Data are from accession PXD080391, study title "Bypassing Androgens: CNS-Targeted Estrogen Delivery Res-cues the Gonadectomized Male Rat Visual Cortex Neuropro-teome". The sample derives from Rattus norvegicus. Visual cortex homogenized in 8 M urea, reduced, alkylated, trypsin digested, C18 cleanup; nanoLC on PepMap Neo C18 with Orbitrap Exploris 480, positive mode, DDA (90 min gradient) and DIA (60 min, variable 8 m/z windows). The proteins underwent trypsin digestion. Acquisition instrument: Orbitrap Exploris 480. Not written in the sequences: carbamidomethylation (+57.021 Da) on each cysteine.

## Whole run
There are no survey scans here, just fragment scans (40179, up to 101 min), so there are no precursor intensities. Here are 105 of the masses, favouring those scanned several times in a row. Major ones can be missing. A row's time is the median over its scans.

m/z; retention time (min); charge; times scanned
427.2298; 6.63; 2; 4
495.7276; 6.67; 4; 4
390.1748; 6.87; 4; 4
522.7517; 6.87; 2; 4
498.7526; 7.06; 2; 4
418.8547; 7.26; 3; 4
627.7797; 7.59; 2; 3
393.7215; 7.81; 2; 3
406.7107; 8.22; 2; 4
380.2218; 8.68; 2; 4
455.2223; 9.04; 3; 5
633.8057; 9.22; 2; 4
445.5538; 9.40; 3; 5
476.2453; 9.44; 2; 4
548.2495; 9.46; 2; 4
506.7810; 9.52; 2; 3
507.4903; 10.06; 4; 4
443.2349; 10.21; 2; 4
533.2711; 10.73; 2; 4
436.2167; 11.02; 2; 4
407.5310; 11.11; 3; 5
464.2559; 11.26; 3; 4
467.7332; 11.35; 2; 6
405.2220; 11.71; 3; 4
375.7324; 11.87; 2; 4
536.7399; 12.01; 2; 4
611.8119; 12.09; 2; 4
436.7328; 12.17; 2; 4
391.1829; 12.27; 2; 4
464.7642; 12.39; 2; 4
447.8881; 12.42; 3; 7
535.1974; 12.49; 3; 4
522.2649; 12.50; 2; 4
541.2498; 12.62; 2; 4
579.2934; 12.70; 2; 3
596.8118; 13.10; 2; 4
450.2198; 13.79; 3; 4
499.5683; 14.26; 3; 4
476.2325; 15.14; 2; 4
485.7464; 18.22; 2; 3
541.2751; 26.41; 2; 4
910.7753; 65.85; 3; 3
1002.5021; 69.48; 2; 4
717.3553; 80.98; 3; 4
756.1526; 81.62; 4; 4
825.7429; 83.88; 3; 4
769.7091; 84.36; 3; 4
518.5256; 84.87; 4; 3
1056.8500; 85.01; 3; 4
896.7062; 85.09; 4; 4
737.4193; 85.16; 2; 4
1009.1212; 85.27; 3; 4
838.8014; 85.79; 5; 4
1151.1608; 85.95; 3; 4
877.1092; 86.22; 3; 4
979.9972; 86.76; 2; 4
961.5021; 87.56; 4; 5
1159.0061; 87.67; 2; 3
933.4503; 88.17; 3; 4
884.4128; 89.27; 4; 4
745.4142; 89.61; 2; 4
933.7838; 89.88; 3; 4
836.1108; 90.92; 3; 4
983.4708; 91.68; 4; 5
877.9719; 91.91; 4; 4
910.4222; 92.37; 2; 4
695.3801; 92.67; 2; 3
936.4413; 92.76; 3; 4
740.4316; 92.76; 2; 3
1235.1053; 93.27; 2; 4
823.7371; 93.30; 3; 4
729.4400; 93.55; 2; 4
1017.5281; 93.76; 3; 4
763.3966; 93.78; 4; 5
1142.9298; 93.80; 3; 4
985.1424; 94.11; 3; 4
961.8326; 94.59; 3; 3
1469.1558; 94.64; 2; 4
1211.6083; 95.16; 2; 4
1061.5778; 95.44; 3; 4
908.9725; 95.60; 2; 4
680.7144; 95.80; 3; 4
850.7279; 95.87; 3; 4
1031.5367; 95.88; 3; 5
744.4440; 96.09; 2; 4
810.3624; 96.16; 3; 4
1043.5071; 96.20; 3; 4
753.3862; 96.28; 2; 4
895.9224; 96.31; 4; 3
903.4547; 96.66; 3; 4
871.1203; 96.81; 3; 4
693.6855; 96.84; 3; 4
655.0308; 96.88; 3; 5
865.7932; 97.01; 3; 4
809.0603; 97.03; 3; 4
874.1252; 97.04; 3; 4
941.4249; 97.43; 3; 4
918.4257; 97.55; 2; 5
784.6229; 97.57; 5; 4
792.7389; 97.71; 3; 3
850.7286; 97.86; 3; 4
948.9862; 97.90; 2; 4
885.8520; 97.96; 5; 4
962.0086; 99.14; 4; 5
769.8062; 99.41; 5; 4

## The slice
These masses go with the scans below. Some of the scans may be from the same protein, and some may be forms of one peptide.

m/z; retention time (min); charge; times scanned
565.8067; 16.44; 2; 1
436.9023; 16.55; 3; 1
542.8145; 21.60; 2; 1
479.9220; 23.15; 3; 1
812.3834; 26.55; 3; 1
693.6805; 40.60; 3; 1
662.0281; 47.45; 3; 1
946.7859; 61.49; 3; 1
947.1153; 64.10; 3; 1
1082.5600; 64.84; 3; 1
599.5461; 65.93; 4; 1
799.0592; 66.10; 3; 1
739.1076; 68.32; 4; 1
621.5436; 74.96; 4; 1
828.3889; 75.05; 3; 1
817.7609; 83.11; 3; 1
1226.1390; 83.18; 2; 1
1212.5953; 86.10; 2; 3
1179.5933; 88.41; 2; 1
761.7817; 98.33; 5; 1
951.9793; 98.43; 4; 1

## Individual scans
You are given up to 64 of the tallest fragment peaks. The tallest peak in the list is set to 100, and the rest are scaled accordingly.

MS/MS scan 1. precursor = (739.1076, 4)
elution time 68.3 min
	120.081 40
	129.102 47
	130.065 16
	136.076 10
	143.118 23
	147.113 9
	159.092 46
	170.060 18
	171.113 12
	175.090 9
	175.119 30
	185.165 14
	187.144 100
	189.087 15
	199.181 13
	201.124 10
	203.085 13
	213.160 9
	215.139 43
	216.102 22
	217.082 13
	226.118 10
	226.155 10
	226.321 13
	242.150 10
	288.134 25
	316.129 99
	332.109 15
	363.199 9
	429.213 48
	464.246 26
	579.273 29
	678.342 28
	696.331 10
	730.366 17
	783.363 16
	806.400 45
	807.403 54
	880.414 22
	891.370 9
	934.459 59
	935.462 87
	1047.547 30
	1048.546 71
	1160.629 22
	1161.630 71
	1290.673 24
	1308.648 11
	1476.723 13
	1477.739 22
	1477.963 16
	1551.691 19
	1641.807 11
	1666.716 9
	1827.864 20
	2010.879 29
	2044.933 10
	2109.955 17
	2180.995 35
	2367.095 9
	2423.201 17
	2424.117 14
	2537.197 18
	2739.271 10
Best match: TLMALGSVAVTKDDGCYRGEPSWFHR
Confidence: 90%
Other contenders: -
Source protein: Transgelin-3 (Tagln3, P37805)
Fragment annotation:
  120.08 immonium F
  136.08 immonium Y
  159.09 immonium W
  175.12 y1
  187.14 a2
  215.14 b2
  242.15 int(ALG)
  891.37 y14++
  1551.69 y12
  1666.72 y13
  2010.88 y16
  2109.96 y17
  2181.00 y18
  2367.10 y20
  2424.12 y21
  2537.20 y22
  2739.27 y24

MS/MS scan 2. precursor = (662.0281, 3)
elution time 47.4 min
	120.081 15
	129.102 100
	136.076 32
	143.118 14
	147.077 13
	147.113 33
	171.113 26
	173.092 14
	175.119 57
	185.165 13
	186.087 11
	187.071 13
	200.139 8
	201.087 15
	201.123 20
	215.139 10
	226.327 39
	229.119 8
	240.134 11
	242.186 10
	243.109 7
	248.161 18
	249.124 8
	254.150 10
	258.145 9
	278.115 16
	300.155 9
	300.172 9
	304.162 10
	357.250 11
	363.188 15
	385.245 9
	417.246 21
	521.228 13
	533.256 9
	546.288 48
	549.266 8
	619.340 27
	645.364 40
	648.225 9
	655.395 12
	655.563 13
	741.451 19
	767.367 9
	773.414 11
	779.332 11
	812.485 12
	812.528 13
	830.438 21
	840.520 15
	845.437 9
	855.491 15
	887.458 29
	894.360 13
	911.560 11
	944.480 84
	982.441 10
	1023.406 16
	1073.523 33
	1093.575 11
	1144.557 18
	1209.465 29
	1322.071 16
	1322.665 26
Best match: KLKELEVAEGGGQVELER
Confidence: 99%
Other contenders: -
Source protein: Hsp90 co-chaperone Cdc37 (Cdc37, Q63692)
Fragment annotation:
  175.12 y1
  242.19 b2
  243.11 int(GGQ)
  300.16 int(EVA)
  304.16 y2
  417.25 y3
  546.29 y4
  741.45 b6
  773.41 y6
  812.53 a7
  830.44 y7
  840.52 b7
  887.46 y8
  911.56 b8
  944.48 y9
  1073.52 y10
  1144.56 y11

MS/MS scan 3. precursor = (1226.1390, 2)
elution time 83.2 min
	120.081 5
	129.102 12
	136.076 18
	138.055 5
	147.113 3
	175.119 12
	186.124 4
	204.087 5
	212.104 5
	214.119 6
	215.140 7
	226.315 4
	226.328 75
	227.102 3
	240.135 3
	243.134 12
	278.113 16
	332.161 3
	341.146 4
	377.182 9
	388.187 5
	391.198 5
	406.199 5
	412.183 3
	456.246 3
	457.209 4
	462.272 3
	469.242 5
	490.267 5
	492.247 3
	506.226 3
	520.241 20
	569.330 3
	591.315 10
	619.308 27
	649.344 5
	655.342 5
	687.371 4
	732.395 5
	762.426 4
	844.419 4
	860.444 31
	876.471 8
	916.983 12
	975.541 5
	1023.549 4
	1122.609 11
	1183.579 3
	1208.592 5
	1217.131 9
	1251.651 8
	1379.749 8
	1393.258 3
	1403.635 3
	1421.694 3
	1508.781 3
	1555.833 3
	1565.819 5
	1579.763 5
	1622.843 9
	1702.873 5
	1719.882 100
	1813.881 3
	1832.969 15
Best match: ELYNVLPGGEKEFVNLQGFAAR
Confidence: 99%
Other contenders: -
Source protein: F-box/LRR-repeat protein 16 (Fbxl16, Q5MJ12)
Fragment annotation:
  120.08 immonium F
  136.08 immonium Y
  175.12 y1
  186.12 int(NV-CO)
  212.10 int(PGG)
  214.12 int(NV)
  215.14 a2
  243.13 b2
  278.11 int(YN)
  341.15 int(PGGE)
  377.18 int(YNV)
  388.19 b3-H2O
  391.20 int(LYN)
  406.20 b3
  469.24 int(PGGEK)
  490.27 int(LYNV)
  492.25 a4
  520.24 b4
  591.32 a5
  619.31 b5
  649.34 y6
  732.40 b6
  762.43 y7
  860.44 y16++
  876.47 y8
  916.98 y17++
  975.54 y9
  1023.55 y19++
  1122.61 y10
  1217.13 p-H2O++
  1251.65 y11
  1379.75 y12
  1508.78 y13
  1565.82 y14
  1622.84 y15
  1702.87 y16-NH3
  1719.88 y16
  1832.97 y17

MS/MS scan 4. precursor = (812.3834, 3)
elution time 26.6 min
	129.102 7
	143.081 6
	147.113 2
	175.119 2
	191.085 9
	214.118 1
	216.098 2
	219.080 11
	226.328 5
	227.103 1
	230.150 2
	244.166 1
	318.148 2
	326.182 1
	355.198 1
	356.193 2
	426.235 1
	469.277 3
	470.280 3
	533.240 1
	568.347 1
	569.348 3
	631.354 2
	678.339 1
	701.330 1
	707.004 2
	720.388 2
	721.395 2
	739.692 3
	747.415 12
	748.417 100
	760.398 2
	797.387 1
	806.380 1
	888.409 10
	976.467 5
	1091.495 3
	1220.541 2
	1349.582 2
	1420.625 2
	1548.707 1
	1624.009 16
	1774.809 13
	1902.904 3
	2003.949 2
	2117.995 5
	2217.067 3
Best match: SMVNTKPEKAEEDSEEAREQK
Confidence: 99%
Other contenders: -
Source protein: Hsp90 co-chaperone Cdc37 (Cdc37, Q63692)
Fragment annotation:
  129.10 y1-H2O
  147.11 y1
  191.09 a2
  219.08 b2
  318.15 b3
  355.20 int(KPE)
  426.24 int(PEKA)
  533.24 b5
  631.35 y5
  739.69 y19+++
  760.40 y6
  806.38 p-H2O+++
  976.47 y8
  1091.50 y9
  1220.54 y10
  1349.58 y11
  1420.63 y12
  1548.71 y13
  1774.81 y15
  1902.90 y16
  2003.95 y17
  2118.00 y18
  2217.07 y19

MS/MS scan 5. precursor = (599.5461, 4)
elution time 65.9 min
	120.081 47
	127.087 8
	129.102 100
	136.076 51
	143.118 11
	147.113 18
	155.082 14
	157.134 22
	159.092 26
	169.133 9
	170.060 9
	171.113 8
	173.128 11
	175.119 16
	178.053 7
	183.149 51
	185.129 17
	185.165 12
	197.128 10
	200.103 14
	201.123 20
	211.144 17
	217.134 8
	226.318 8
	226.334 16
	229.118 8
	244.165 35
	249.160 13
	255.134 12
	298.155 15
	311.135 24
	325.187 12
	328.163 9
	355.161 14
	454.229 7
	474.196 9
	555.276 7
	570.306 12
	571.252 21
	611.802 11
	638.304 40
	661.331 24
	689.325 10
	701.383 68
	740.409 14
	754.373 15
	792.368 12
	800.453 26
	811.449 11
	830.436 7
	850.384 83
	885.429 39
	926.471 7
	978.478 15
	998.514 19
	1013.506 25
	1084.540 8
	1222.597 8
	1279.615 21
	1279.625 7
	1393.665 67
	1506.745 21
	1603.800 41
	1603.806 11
Best match: QAQYLGMPINGPFKPDHYRY
Confidence: 99%
Other contenders: -
Source protein: Adenosylhomocysteinase (Ahcy, P10760)
Fragment annotation:
  120.08 immonium F
  136.08 immonium Y
  200.10 b2
  311.14 b3-NH3
  325.19 int(PIN)
  328.16 b3
  474.20 b4-NH3
  611.80 y9++
  638.30 y4
  661.33 b6
  792.37 b7
  850.38 y6
  978.48 y7
  1222.60 y9
  1279.63 y10
  1393.67 y11
  1506.75 y12
  1603.80 y13
Probable second peptide in the scan: LASDAGIFFTR (2+), giving y1 175.12, b2 185.13, y4 570.31, y6 740.41, y7 811.45, y8 926.47, y9 1013.51, y10 1084.54

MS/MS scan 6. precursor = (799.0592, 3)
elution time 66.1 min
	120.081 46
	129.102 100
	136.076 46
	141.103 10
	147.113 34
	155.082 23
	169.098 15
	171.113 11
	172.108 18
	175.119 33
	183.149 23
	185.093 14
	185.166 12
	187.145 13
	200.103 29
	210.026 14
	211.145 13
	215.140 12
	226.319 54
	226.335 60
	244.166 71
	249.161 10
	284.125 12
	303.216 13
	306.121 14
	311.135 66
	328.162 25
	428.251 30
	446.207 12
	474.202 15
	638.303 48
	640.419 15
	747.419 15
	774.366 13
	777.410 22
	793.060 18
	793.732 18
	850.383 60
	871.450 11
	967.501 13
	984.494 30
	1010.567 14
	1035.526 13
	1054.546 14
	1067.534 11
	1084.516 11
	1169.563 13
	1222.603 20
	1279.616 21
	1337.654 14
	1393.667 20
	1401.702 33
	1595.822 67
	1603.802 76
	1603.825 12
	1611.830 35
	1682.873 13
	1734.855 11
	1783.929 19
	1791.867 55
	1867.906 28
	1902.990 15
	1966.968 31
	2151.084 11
The same neutral mass as scan 5, in a different charge state and at about the same time. Shared peaks include that scan's b2, b3, y4, y6, y9, y10, y11 and y13.
Best match: QAQYLGMPINGPFKPDHYRY
Confidence: 99%
Other contenders: -
Source protein: Adenosylhomocysteinase (Ahcy, P10760)
Fragment annotation:
  120.08 immonium F
  136.08 immonium Y
  172.11 a2
  200.10 b2
  311.14 b3-NH3
  328.16 b3
  474.20 b4-NH3
  638.30 y4
  774.37 b7-H2O
  793.06 p-H2O+++
  850.38 y6
  984.49 b9-H2O
  1222.60 y9
  1279.62 y10
  1393.67 y11
  1603.80 y13
  1734.86 y14
  1791.87 y15

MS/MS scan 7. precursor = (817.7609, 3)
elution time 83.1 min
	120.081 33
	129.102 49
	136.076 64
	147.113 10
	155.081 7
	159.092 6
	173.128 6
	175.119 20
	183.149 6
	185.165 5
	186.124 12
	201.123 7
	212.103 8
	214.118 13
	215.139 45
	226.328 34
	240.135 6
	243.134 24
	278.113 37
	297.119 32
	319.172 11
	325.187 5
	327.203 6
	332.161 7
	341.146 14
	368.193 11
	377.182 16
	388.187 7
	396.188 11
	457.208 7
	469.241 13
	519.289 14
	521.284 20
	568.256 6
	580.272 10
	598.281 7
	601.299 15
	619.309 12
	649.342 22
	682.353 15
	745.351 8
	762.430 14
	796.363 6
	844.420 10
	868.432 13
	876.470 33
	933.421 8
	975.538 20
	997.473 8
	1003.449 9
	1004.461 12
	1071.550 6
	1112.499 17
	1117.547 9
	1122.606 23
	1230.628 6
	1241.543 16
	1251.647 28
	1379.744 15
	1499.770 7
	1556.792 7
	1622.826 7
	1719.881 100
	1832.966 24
Same neutral mass as scan 3, in a different charge state and at about the same time. The peaks in common include that scan's y8, y9, y10, y11, y12, y15, y16 and y17.
Best match: ELYNVLPGGEKEFVNLQGFAAR
Confidence: 99%
Other contenders: -
Source protein: F-box/LRR-repeat protein 16 (Fbxl16, Q5MJ12)
Fragment annotation:
  120.08 immonium F
  136.08 immonium Y
  155.08 int(PG)
  175.12 y1
  186.12 int(NV-CO)
  212.10 int(PGG)
  214.12 int(NV)
  215.14 a2
  243.13 b2
  278.11 int(YN)
  325.19 int(LPGG)
  327.20 int(NVL)
  341.15 int(PGGE)
  377.18 int(YNV)
  388.19 b3-H2O
  469.24 int(PGGEK)
  521.28 y5
  598.28 int(PGGEKE)
  601.30 b5-H2O
  619.31 b5
  649.34 y6
  762.43 y7
  876.47 y8
  975.54 y9
  1122.61 y10
  1251.65 y11
  1379.74 y12
  1622.83 y15
  1719.88 y16
  1832.97 y17

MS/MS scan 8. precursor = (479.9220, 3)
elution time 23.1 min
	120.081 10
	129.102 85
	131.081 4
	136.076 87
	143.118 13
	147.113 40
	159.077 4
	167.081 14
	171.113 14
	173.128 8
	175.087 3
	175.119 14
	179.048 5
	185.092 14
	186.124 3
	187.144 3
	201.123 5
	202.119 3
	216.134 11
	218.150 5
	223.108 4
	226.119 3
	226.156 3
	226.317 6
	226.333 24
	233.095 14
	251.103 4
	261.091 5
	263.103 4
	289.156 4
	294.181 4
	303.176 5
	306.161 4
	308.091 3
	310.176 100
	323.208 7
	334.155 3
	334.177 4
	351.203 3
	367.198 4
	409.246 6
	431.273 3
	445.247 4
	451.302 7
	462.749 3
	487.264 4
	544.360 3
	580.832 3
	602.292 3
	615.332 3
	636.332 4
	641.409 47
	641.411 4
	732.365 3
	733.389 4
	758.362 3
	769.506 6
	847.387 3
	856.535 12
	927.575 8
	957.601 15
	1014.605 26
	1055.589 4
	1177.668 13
Best match: EMYSASKPLKGAR
Confidence: 99%
Other contenders: -
Source protein: Adenosylhomocysteinase (Ahcy, P10760)
Fragment annotation:
  136.08 immonium Y
  175.12 y1
  233.10 a2
  261.09 b2
  303.18 y3
  431.27 y4
  544.36 y5
  641.41 y6
  769.51 y7
  856.54 y8
  927.58 y9
  1014.61 y10
  1177.67 y11

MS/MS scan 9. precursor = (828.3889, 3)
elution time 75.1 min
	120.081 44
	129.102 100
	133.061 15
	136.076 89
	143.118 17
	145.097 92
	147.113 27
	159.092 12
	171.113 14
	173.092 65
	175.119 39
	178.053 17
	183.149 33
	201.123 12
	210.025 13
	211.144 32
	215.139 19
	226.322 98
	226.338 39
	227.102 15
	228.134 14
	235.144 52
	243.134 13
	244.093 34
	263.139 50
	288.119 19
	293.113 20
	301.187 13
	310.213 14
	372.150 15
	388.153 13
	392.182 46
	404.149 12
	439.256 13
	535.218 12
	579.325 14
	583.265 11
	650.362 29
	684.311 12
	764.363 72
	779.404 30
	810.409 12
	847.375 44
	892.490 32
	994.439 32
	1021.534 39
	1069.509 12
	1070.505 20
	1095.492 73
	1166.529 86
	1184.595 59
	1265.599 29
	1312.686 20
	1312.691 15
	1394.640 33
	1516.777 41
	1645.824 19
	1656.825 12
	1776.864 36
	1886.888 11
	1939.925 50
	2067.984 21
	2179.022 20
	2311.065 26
Best match: TADQQYMEGFKYELEAFKER
Confidence: 99%
Other contenders: -
Source protein: Hsp90 co-chaperone Cdc37 (Cdc37, Q63692)
Fragment annotation:
  120.08 immonium F
  136.08 immonium Y
  145.10 a2
  173.09 b2
  175.12 y1
  288.12 b3
  372.15 int(DQQ)
  535.22 int(DQQY)
  579.33 y4
  650.36 y5
  779.40 y6
  892.49 y7
  1021.53 y8
  1184.60 y9
  1312.69 y10
  1516.78 y12
  1645.82 y13
  1776.86 y14
  1939.93 y15
  2067.98 y16
  2179.02 y17-NH3
  2311.07 y18
Probable second peptide in the scan: VYEVATFYTMYNR (2+), giving b2 263.14, b3 392.18, y4 583.27, y5 684.31, b7 810.41, y6 847.38, y7 994.44, y8 1095.49, y9 1166.53, y10 1265.60, y11 1394.64

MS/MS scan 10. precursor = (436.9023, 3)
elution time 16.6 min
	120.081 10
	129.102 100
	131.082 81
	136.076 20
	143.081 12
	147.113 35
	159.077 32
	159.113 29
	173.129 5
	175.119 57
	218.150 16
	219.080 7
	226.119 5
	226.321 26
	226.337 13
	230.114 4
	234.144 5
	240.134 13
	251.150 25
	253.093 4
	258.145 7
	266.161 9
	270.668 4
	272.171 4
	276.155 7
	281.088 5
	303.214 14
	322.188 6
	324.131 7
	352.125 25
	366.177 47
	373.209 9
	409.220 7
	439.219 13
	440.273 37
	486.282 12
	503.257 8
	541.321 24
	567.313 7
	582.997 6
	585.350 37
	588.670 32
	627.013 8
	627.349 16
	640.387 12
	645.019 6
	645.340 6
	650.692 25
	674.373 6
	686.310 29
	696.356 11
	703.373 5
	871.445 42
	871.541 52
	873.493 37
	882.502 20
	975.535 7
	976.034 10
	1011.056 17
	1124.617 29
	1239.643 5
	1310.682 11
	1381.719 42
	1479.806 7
Best match: HKTFVEKYEK
Confidence: 90%
Other contenders: -
Source protein: Hsp90 co-chaperone Cdc37 (Cdc37, Q63692)
Fragment annotation:
  120.08 immonium F
  129.10 y1-H2O
  136.08 immonium Y
  147.11 y1
  258.15 y2-H2O
  266.16 b2
  276.16 y2
  439.22 y3
  567.31 y4
  696.36 y5

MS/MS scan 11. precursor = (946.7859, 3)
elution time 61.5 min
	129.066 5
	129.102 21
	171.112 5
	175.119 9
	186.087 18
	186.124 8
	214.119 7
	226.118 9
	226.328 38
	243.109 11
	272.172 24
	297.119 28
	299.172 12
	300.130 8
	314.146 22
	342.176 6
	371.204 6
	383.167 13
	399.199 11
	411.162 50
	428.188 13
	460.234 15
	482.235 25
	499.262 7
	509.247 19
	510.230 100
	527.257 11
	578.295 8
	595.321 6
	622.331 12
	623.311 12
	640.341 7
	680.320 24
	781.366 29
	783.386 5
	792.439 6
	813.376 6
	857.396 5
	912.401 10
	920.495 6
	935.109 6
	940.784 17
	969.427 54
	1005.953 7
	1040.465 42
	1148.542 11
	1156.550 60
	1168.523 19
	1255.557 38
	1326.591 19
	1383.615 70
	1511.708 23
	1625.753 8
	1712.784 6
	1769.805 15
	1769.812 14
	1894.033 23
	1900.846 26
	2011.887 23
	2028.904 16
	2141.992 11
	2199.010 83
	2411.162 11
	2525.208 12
Best match: QGQNVIGLQMGSNKGASQAGMTGYGMPR
Confidence: 99%
Other contenders: -
Source protein: Transgelin-3 (Tagln3, P37805)
Fragment annotation:
  129.07 int(GA)
  171.11 int(IG)
  175.12 y1
  186.09 b2
  186.12 int(KG)
  214.12 int(NV)
  243.11 int(QN)
  272.17 y2
  297.12 b3-NH3
  299.17 int(GLQ)
  300.13 int(GQN)
  314.15 b3
  342.18 int(QNV)
  371.20 int(NKGA)
  399.20 int(GQNV)
  411.16 b4-NH3
  428.19 b4
  460.23 y4
  499.26 a5
  509.25 b5-H2O
  510.23 b5-NH3
  527.26 b5
  622.33 b6-H2O
  623.31 b6-NH3
  640.34 b6
  680.32 y6
  781.37 y7
  792.44 b8-H2O
  813.38 y16++
  912.40 y8
  920.50 b9-H2O
  940.78 p-H2O+++
  969.43 y9
  1005.95 y20-H2O++
  1040.47 y10
  1156.55 y23++
  1168.52 y11
  1255.56 y12
  1326.59 y13
  1383.62 y14
  1511.71 y15
  1625.75 y16
  1712.78 y17
  1769.81 y18
  1900.85 y19
  2011.89 y20-NH3
  2028.90 y20
  2141.99 y21
  2199.01 y22
  2411.16 y24
  2525.21 y25

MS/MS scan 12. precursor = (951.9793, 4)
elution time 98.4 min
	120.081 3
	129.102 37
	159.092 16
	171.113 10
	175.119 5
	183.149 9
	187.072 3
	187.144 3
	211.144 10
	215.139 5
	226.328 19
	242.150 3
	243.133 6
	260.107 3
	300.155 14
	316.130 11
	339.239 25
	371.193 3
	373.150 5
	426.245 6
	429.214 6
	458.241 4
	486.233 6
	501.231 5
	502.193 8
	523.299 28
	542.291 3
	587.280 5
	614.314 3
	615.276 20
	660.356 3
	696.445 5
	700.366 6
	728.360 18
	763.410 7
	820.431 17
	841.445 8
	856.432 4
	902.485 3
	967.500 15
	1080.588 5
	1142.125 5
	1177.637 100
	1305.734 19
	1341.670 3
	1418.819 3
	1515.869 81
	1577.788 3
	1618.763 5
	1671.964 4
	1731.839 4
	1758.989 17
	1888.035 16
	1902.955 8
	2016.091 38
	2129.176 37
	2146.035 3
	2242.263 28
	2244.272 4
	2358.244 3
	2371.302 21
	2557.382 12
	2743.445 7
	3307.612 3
Best match: IEQKYDADLENKLVDWIILQCAEDIEHPPPGR
Confidence: 90%
Other contenders: -
Source protein: Transgelin-3 (Tagln3, P37805)
Fragment annotation:
  159.09 immonium W
  175.12 y1
  215.14 a2
  243.13 b2
  371.19 b3
  426.25 y4
  523.30 y5
  660.36 y6
  902.49 y8
  1618.76 y14
  1731.84 y15
  1902.96 p++
  2146.04 y18
Probable second peptide in the scan: IGEWELIQESGVPLKPLFGPGYTGIR (3+), giving b2 171.11, b3 300.16, b4 486.23, b5 615.28, b6 728.36, y7 763.41, y8 820.43, b7 841.45, y9 967.50, y10 1080.59, y11 1177.64, y12 1305.73, b12 1341.67, y13 1418.82, y14 1515.87, y16 1671.96, y17 1758.99, y18 1888.04, y19 2016.09, y20 2129.18, y21 2242.26, y22 2371.30, y23 2557.38, y25 2743.45

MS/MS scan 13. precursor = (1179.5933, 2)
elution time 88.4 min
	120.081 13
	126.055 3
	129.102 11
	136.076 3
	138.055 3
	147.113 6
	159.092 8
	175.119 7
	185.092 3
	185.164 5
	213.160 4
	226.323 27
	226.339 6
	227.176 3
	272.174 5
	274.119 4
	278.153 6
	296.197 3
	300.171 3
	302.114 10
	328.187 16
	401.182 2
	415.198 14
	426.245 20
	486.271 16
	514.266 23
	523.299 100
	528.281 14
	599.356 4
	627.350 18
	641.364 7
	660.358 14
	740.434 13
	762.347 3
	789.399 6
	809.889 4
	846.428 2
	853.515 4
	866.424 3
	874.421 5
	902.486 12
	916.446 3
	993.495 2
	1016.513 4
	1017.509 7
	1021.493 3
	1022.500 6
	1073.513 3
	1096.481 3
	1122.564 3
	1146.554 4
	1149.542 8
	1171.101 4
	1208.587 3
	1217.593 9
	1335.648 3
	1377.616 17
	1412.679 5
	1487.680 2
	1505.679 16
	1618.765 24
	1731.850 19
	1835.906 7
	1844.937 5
Relative to scan 12, this peptide measures about 1446.72 Da lighter. Recurring here: that scan's y1, y4, y5, y6, y8, y14 and y15.
Best match: LVDWIILQCAEDIEHPPPGR
Confidence: 99%
Other contenders: -
Source protein: Transgelin-3 (Tagln3, P37805)
Fragment annotation:
  159.09 immonium W
  175.12 y1
  185.16 a2
  213.16 b2
  227.18 int(II)
  272.17 int(WI-CO)
  274.12 int(DW-CO)
  300.17 int(WI)
  302.11 int(DW)
  328.19 b3
  401.18 int(VDW)
  415.20 int(DWI)
  426.25 y4
  486.27 a4
  514.27 b4
  523.30 y5
  528.28 int(DWII)
  599.36 a5
  627.35 b5
  660.36 y6
  740.43 b6
  789.40 y7
  809.89 y14++
  853.52 b7
  866.42 y15++
  902.49 y8
  1017.51 y9
  1073.51 y18++
  1146.55 y10
  1217.59 y11
  1377.62 y12
  1487.68 y13-H2O
  1505.68 y13
  1618.77 y14
  1731.85 y15
  1835.91 b15
  1844.94 y16

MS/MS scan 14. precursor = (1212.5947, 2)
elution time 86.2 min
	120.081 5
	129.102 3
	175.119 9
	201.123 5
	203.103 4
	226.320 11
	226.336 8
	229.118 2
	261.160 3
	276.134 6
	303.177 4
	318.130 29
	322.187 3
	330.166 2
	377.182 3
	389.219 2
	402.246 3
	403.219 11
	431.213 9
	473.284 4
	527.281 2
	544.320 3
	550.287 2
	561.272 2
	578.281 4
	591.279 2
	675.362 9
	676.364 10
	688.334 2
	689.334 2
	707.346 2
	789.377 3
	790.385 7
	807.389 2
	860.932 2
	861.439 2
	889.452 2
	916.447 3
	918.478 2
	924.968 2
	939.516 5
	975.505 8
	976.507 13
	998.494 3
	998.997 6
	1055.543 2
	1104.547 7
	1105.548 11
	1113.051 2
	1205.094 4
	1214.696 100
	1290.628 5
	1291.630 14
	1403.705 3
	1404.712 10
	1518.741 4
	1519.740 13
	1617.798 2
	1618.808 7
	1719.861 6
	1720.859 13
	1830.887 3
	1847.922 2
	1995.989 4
Best match: TTDIFQTVDLWEGKDMAAVQR
Confidence: 99%
Other contenders: -
Source protein: Transgelin-3 (Tagln3, P37805)
Fragment annotation:
  120.08 immonium F
  175.12 y1
  203.10 b2
  303.18 y2
  318.13 b3
  330.17 int(TDI)
  377.18 int(FQT)
  389.22 int(IFQ)
  402.25 y3
  403.22 a4
  431.21 b4
  473.28 y4
  544.32 y5
  550.29 a5
  578.28 b5
  675.36 y6
  688.33 b6-H2O
  789.38 b7-H2O
  790.39 y7
  807.39 b7
  918.48 y8
  975.51 y9
  1104.55 y10
  1290.63 y11
  1403.71 y12
  1518.74 y13
  1617.80 y14

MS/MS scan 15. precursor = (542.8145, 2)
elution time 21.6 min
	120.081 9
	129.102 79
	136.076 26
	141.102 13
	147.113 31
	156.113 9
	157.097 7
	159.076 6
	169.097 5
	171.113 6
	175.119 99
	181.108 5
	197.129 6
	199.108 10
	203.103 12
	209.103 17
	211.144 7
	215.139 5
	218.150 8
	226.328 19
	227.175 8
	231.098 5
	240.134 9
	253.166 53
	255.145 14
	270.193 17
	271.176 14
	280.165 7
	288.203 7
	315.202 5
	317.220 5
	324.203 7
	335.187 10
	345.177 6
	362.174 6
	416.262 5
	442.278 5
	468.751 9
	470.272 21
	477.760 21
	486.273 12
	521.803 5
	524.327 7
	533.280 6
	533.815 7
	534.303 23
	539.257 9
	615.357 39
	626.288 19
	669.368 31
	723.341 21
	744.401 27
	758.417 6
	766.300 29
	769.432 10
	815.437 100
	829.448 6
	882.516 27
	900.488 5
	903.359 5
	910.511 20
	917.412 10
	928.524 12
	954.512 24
Best match: LRAEAQQLR
Confidence: 99%
Other contenders: -
Source protein: Hsp90 co-chaperone Cdc37 (Cdc37, Q63692)
Fragment annotation:
  175.12 y1
  253.17 b2-NH3
  270.19 b2
  271.18 y2-NH3
  288.20 y2
  324.20 b3-NH3
  335.19 b6++
  416.26 y3
  442.28 a4
  470.27 b4
  477.76 y8-NH3++
  486.27 y8++
  534.30 p-NH3++
  615.36 y5
  669.37 b6
  744.40 y6
  815.44 y7
  882.52 a8
  910.51 b8
  954.51 y8-NH3

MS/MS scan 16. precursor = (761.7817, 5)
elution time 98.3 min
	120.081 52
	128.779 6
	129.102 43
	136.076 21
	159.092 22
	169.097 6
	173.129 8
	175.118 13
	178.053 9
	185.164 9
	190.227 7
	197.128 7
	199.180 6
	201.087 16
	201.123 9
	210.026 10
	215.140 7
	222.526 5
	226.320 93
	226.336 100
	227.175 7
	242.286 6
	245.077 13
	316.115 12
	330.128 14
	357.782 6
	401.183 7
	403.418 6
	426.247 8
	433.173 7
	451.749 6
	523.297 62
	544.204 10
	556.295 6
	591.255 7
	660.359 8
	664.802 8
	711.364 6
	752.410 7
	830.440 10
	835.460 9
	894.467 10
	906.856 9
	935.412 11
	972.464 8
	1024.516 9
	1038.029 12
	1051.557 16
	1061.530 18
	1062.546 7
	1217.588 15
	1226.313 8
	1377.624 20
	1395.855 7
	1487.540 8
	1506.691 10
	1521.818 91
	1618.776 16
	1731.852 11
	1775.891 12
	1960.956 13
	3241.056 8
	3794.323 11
The same neutral mass as scan 12, at another charge and at about the same time. Shared peaks include that scan's y1, y4, y5, y6, y14 and y15.
Best match: IEQKYDADLENKLVDWIILQCAEDIEHPPPGR
Confidence: 90%
Other contenders: -
Source protein: Transgelin-3 (Tagln3, P37805)
Fragment annotation:
  136.08 immonium Y
  159.09 immonium W
  175.12 y1
  215.14 a2
  316.12 int(AED)
  401.18 int(VDW)
  426.25 y4
  451.75 y8++
  523.30 y5
  660.36 y6
  830.44 b14++
  972.46 b16-NH3++
  1217.59 y11
  1377.62 y12
  1618.78 y14
  1731.85 y15
  1960.96 b16

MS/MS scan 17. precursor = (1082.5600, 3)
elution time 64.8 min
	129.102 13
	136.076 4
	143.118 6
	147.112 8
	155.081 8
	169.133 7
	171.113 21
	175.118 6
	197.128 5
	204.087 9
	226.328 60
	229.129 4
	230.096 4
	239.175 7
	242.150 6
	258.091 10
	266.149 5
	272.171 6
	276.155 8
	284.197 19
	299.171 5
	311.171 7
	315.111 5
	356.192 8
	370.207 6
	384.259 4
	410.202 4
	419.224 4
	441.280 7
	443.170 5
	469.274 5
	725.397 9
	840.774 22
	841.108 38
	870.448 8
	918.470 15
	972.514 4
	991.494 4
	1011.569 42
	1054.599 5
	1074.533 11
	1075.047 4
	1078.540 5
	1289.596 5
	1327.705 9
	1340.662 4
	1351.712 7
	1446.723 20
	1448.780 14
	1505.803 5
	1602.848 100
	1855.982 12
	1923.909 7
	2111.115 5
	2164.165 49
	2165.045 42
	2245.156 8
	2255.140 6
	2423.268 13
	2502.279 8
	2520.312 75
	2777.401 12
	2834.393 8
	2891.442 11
Best match: VALAGGPCPPASGPASGPVPGPPVERPPLATDEK
Confidence: 99%
Other contenders: -
Source protein: F-box/LRR-repeat protein 16 (Fbxl16, Q5MJ12)
Fragment annotation:
  129.10 y1-H2O
  143.12 a2
  147.11 y1
  155.08 int(GP)
  169.13 int(PV-CO)
  171.11 b2
  197.13 int(PV)
  230.10 int(PC-CO)
  242.15 int(LAG)
  258.09 int(PC)
  266.15 int(PPA)
  276.16 y2
  284.20 b3
  299.17 int(LAGG)
  315.11 int(GPC)
  410.20 int(PPASG)
  441.28 a6
  469.27 b6
  870.45 y8
  991.49 b11
  1078.54 b12
  1340.66 y27++
  1351.71 y12
  1448.78 y13
  1505.80 y14
  1602.85 y15
  1855.98 y18
  2111.12 y21
  2255.14 y23
  2423.27 y25
  2502.28 y26-H2O
  2520.31 y26
  2777.40 y28
  2834.39 y29
  2891.44 y30

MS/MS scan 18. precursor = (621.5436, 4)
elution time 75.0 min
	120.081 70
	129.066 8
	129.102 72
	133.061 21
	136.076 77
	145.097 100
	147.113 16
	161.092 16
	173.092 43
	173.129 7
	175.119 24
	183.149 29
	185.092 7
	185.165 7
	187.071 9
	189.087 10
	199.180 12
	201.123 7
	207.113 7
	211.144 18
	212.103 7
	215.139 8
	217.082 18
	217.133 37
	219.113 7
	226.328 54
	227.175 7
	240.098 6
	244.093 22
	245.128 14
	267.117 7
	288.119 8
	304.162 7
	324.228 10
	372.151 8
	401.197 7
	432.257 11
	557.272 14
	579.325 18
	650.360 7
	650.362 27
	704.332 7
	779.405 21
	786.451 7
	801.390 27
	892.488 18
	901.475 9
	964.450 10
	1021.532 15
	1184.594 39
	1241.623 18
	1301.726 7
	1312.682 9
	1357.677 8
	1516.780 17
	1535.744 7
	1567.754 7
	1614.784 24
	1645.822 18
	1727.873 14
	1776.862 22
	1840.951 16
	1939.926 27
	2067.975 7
Same neutral mass as scan 9, in a different charge state and at about the same time. Shared peaks include that scan's y8, y9, y10, y12, y13, y14, y15 and y16.
Best match: TADQQYMEGFKYELEAFKER
Confidence: 99%
Other contenders: -
Source protein: Hsp90 co-chaperone Cdc37 (Cdc37, Q63692)
Fragment annotation:
  120.08 immonium F
  136.08 immonium Y
  145.10 a2
  173.09 b2
  175.12 y1
  187.07 int(AD)
  219.11 int(AF)
  244.09 int(DQ)
  288.12 b3
  304.16 y2
  372.15 int(DQQ)
  432.26 y3
  579.33 y4
  650.36 y5
  779.41 y6
  892.49 y7
  1021.53 y8
  1184.59 y9
  1312.68 y10
  1516.78 y12
  1645.82 y13
  1776.86 y14
  1939.93 y15
  2067.98 y16

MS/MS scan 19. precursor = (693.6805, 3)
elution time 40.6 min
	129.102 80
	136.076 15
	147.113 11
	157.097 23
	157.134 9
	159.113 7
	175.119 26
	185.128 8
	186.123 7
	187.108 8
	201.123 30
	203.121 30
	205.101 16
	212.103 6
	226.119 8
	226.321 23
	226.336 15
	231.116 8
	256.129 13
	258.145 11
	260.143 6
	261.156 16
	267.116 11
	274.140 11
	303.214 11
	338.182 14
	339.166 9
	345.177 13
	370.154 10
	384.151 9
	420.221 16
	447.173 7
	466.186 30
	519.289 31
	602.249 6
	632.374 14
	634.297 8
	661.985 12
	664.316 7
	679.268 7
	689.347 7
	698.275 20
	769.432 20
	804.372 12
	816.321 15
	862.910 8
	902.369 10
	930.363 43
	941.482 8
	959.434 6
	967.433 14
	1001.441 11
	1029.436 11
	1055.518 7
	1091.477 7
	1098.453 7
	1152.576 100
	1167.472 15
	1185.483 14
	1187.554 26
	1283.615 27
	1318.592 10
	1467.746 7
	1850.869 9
Best match: EVQEKIEQKYDADLENK
Confidence: 90%
Other contenders: -
Source protein: Transgelin-3 (Tagln3, P37805)
Fragment annotation:
  129.10 y1-H2O
  136.08 immonium Y
  147.11 y1
  201.12 a2
  261.16 y2
  339.17 b3-H2O
  345.18 y6++
  689.35 y6
  804.37 y7
  967.43 y8
Probable second peptide in the scan: TMHGHDHNVSSVAIMPNGDHIVSASR (4+), giving y1 175.12, b3 370.15, y4 420.22, y5 519.29, y6 632.37, y7 769.43, b7 816.32, b8 930.36, y9 941.48, b9 1029.44, y10 1055.52, y11 1152.58, y12 1283.62, y14 1467.75

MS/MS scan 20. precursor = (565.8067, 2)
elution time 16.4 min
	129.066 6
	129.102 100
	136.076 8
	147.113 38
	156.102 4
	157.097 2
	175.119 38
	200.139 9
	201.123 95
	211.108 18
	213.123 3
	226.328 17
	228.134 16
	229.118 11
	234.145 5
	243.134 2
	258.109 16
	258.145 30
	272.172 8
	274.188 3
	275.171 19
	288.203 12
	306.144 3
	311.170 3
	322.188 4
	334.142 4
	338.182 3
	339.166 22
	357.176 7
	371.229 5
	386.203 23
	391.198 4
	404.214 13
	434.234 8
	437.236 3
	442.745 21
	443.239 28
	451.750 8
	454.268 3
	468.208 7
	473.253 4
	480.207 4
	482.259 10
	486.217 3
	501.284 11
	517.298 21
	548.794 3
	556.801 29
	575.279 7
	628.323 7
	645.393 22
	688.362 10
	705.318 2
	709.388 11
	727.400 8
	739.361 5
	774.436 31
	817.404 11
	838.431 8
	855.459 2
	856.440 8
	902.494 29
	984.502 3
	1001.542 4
Best match: EVQEKIEQK
Confidence: 99%
Other contenders: -
Source protein: Transgelin-3 (Tagln3, P37805)
Fragment annotation:
  129.10 y1-H2O
  147.11 y1
  200.14 int(VQ-CO)
  201.12 a2
  211.11 b2-H2O
  228.13 int(VQ)
  229.12 b2
  243.13 int(IE)
  258.11 int(QE)
  258.15 y2-NH3
  275.17 y2
  339.17 b3-H2O
  357.18 b3
  371.23 int(EKI)
  386.20 y3-H2O
  404.21 y3
  442.75 y7-H2O++
  443.24 y7-NH3++
  451.75 y7++
  468.21 b4-H2O
  486.22 b4
  501.28 y8++
  517.30 y4
  556.80 p-H2O++
  645.39 y5
  709.39 b6-H2O
  727.40 b6
  774.44 y6
  838.43 b7-H2O
  856.44 b7
  902.49 y7
  984.50 b8

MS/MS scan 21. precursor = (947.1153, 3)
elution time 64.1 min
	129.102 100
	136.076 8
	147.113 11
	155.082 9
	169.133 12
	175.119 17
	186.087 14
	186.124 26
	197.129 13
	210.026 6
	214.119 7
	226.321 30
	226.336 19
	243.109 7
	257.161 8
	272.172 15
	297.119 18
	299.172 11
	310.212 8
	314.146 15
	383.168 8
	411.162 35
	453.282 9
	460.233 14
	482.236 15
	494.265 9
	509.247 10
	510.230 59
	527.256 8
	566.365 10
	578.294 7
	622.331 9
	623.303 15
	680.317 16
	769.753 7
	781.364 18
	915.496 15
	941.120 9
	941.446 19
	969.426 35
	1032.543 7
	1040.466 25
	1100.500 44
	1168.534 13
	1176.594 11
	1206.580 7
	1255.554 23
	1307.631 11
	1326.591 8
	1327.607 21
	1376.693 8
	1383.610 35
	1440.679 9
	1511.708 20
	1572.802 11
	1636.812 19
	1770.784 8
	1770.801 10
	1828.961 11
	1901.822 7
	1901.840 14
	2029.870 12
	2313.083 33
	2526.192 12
Relative to scan 11, the neutral mass is about 0.99 Da heavier. Shared peaks include scan 11's y7, y9, y10, y11, y12, y13, y14 and y15. Shifted by that mass: that scan's y18 to 1770.78, y19 to 1901.82, y20 to 2029.87, y25 to 2526.19.
Best match: QGQNVIGLQMGSN(+0.98)KGASQAGMTGYGMPR
Confidence: 90%
Other contenders: -
Source protein: Transgelin-3 (Tagln3, P37805)
Fragment annotation:
  136.08 immonium Y
  175.12 y1
  186.09 b2
  186.12 int(KG)
  214.12 int(NV)
  243.11 int(QN)
  257.16 int(KGA)
  272.17 y2
  297.12 b3-NH3
  299.17 int(GLQ)
  314.15 b3
  411.16 b4-NH3
  460.23 y4
  509.25 b5-H2O
  510.23 b5-NH3
  527.26 b5
  622.33 b6-H2O
  623.30 y5
  680.32 y6
  781.36 y7
  941.12 p-H2O+++
  941.45 p-NH3+++
  969.43 y9
  1040.47 y10
  1100.50 y22++
  1168.53 y11
  1206.58 y24++
  1255.55 y12
  1326.59 y13
  1383.61 y14
  1511.71 y15
  1770.78 y18
  1901.82 y19
  2029.87 y20
  2313.08 y23
  2526.19 y25

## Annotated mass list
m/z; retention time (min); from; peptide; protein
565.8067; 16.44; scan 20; EVQEKIEQK; Tagln3
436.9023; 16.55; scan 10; HKTFVEKYEK; Cdc37
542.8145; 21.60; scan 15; LRAEAQQLR; Cdc37
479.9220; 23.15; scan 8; EMYSASKPLKGAR; Ahcy
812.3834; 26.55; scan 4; SMVNTKPEKAEEDSEEAREQK; Cdc37
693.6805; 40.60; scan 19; EVQEKIEQKYDADLENK; Tagln3
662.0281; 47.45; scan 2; KLKELEVAEGGGQVELER; Cdc37
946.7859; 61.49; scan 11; QGQNVIGLQMGSNKGASQAGMTGYGMPR; Tagln3
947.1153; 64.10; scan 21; QGQNVIGLQMGSN(+0.98)KGASQAGMTGYGMPR; Tagln3
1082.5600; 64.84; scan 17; VALAGGPCPPASGPASGPVPGPPVERPPLATDEK; Fbxl16
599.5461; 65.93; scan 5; QAQYLGMPINGPFKPDHYRY; Ahcy
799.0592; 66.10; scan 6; QAQYLGMPINGPFKPDHYRY; Ahcy
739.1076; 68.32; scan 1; TLMALGSVAVTKDDGCYRGEPSWFHR; Tagln3
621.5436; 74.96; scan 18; TADQQYMEGFKYELEAFKER; Cdc37
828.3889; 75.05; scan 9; TADQQYMEGFKYELEAFKER; Cdc37
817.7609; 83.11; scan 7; ELYNVLPGGEKEFVNLQGFAAR; Fbxl16
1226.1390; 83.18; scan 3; ELYNVLPGGEKEFVNLQGFAAR; Fbxl16
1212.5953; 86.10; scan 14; TTDIFQTVDLWEGKDMAAVQR; Tagln3
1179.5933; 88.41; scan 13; LVDWIILQCAEDIEHPPPGR; Tagln3
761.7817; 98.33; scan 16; IEQKYDADLENKLVDWIILQCAEDIEHPPPGR; Tagln3
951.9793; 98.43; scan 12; IEQKYDADLENKLVDWIILQCAEDIEHPPPGR; Tagln3

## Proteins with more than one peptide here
- Scans 1, 11, 12, 13, 14, 16, 19, 20 and 21: 7 peptides of Transgelin-3 (Tagln3, P37805). These scans cover residues 13-49, 107-153 and 169-196 of its 199 residues.
- Scans 2, 4, 9, 10, 15 and 18: 5 peptides of Hsp90 co-chaperone Cdc37 (Cdc37, Q63692). These scans cover residues 67-93, 128-158 and 244-263 of its 379 residues.
- Scans 3, 7 and 17: 2 peptides of F-box/LRR-repeat protein 16 (Fbxl16, Q5MJ12). These scans cover residues 67-100 and 145-166 of its 479 residues.
- Scans 5, 6 and 8: 2 peptides of Adenosylhomocysteinase (Ahcy, P10760). These scans cover residues 37-49 and 413-432 of its 432 residues.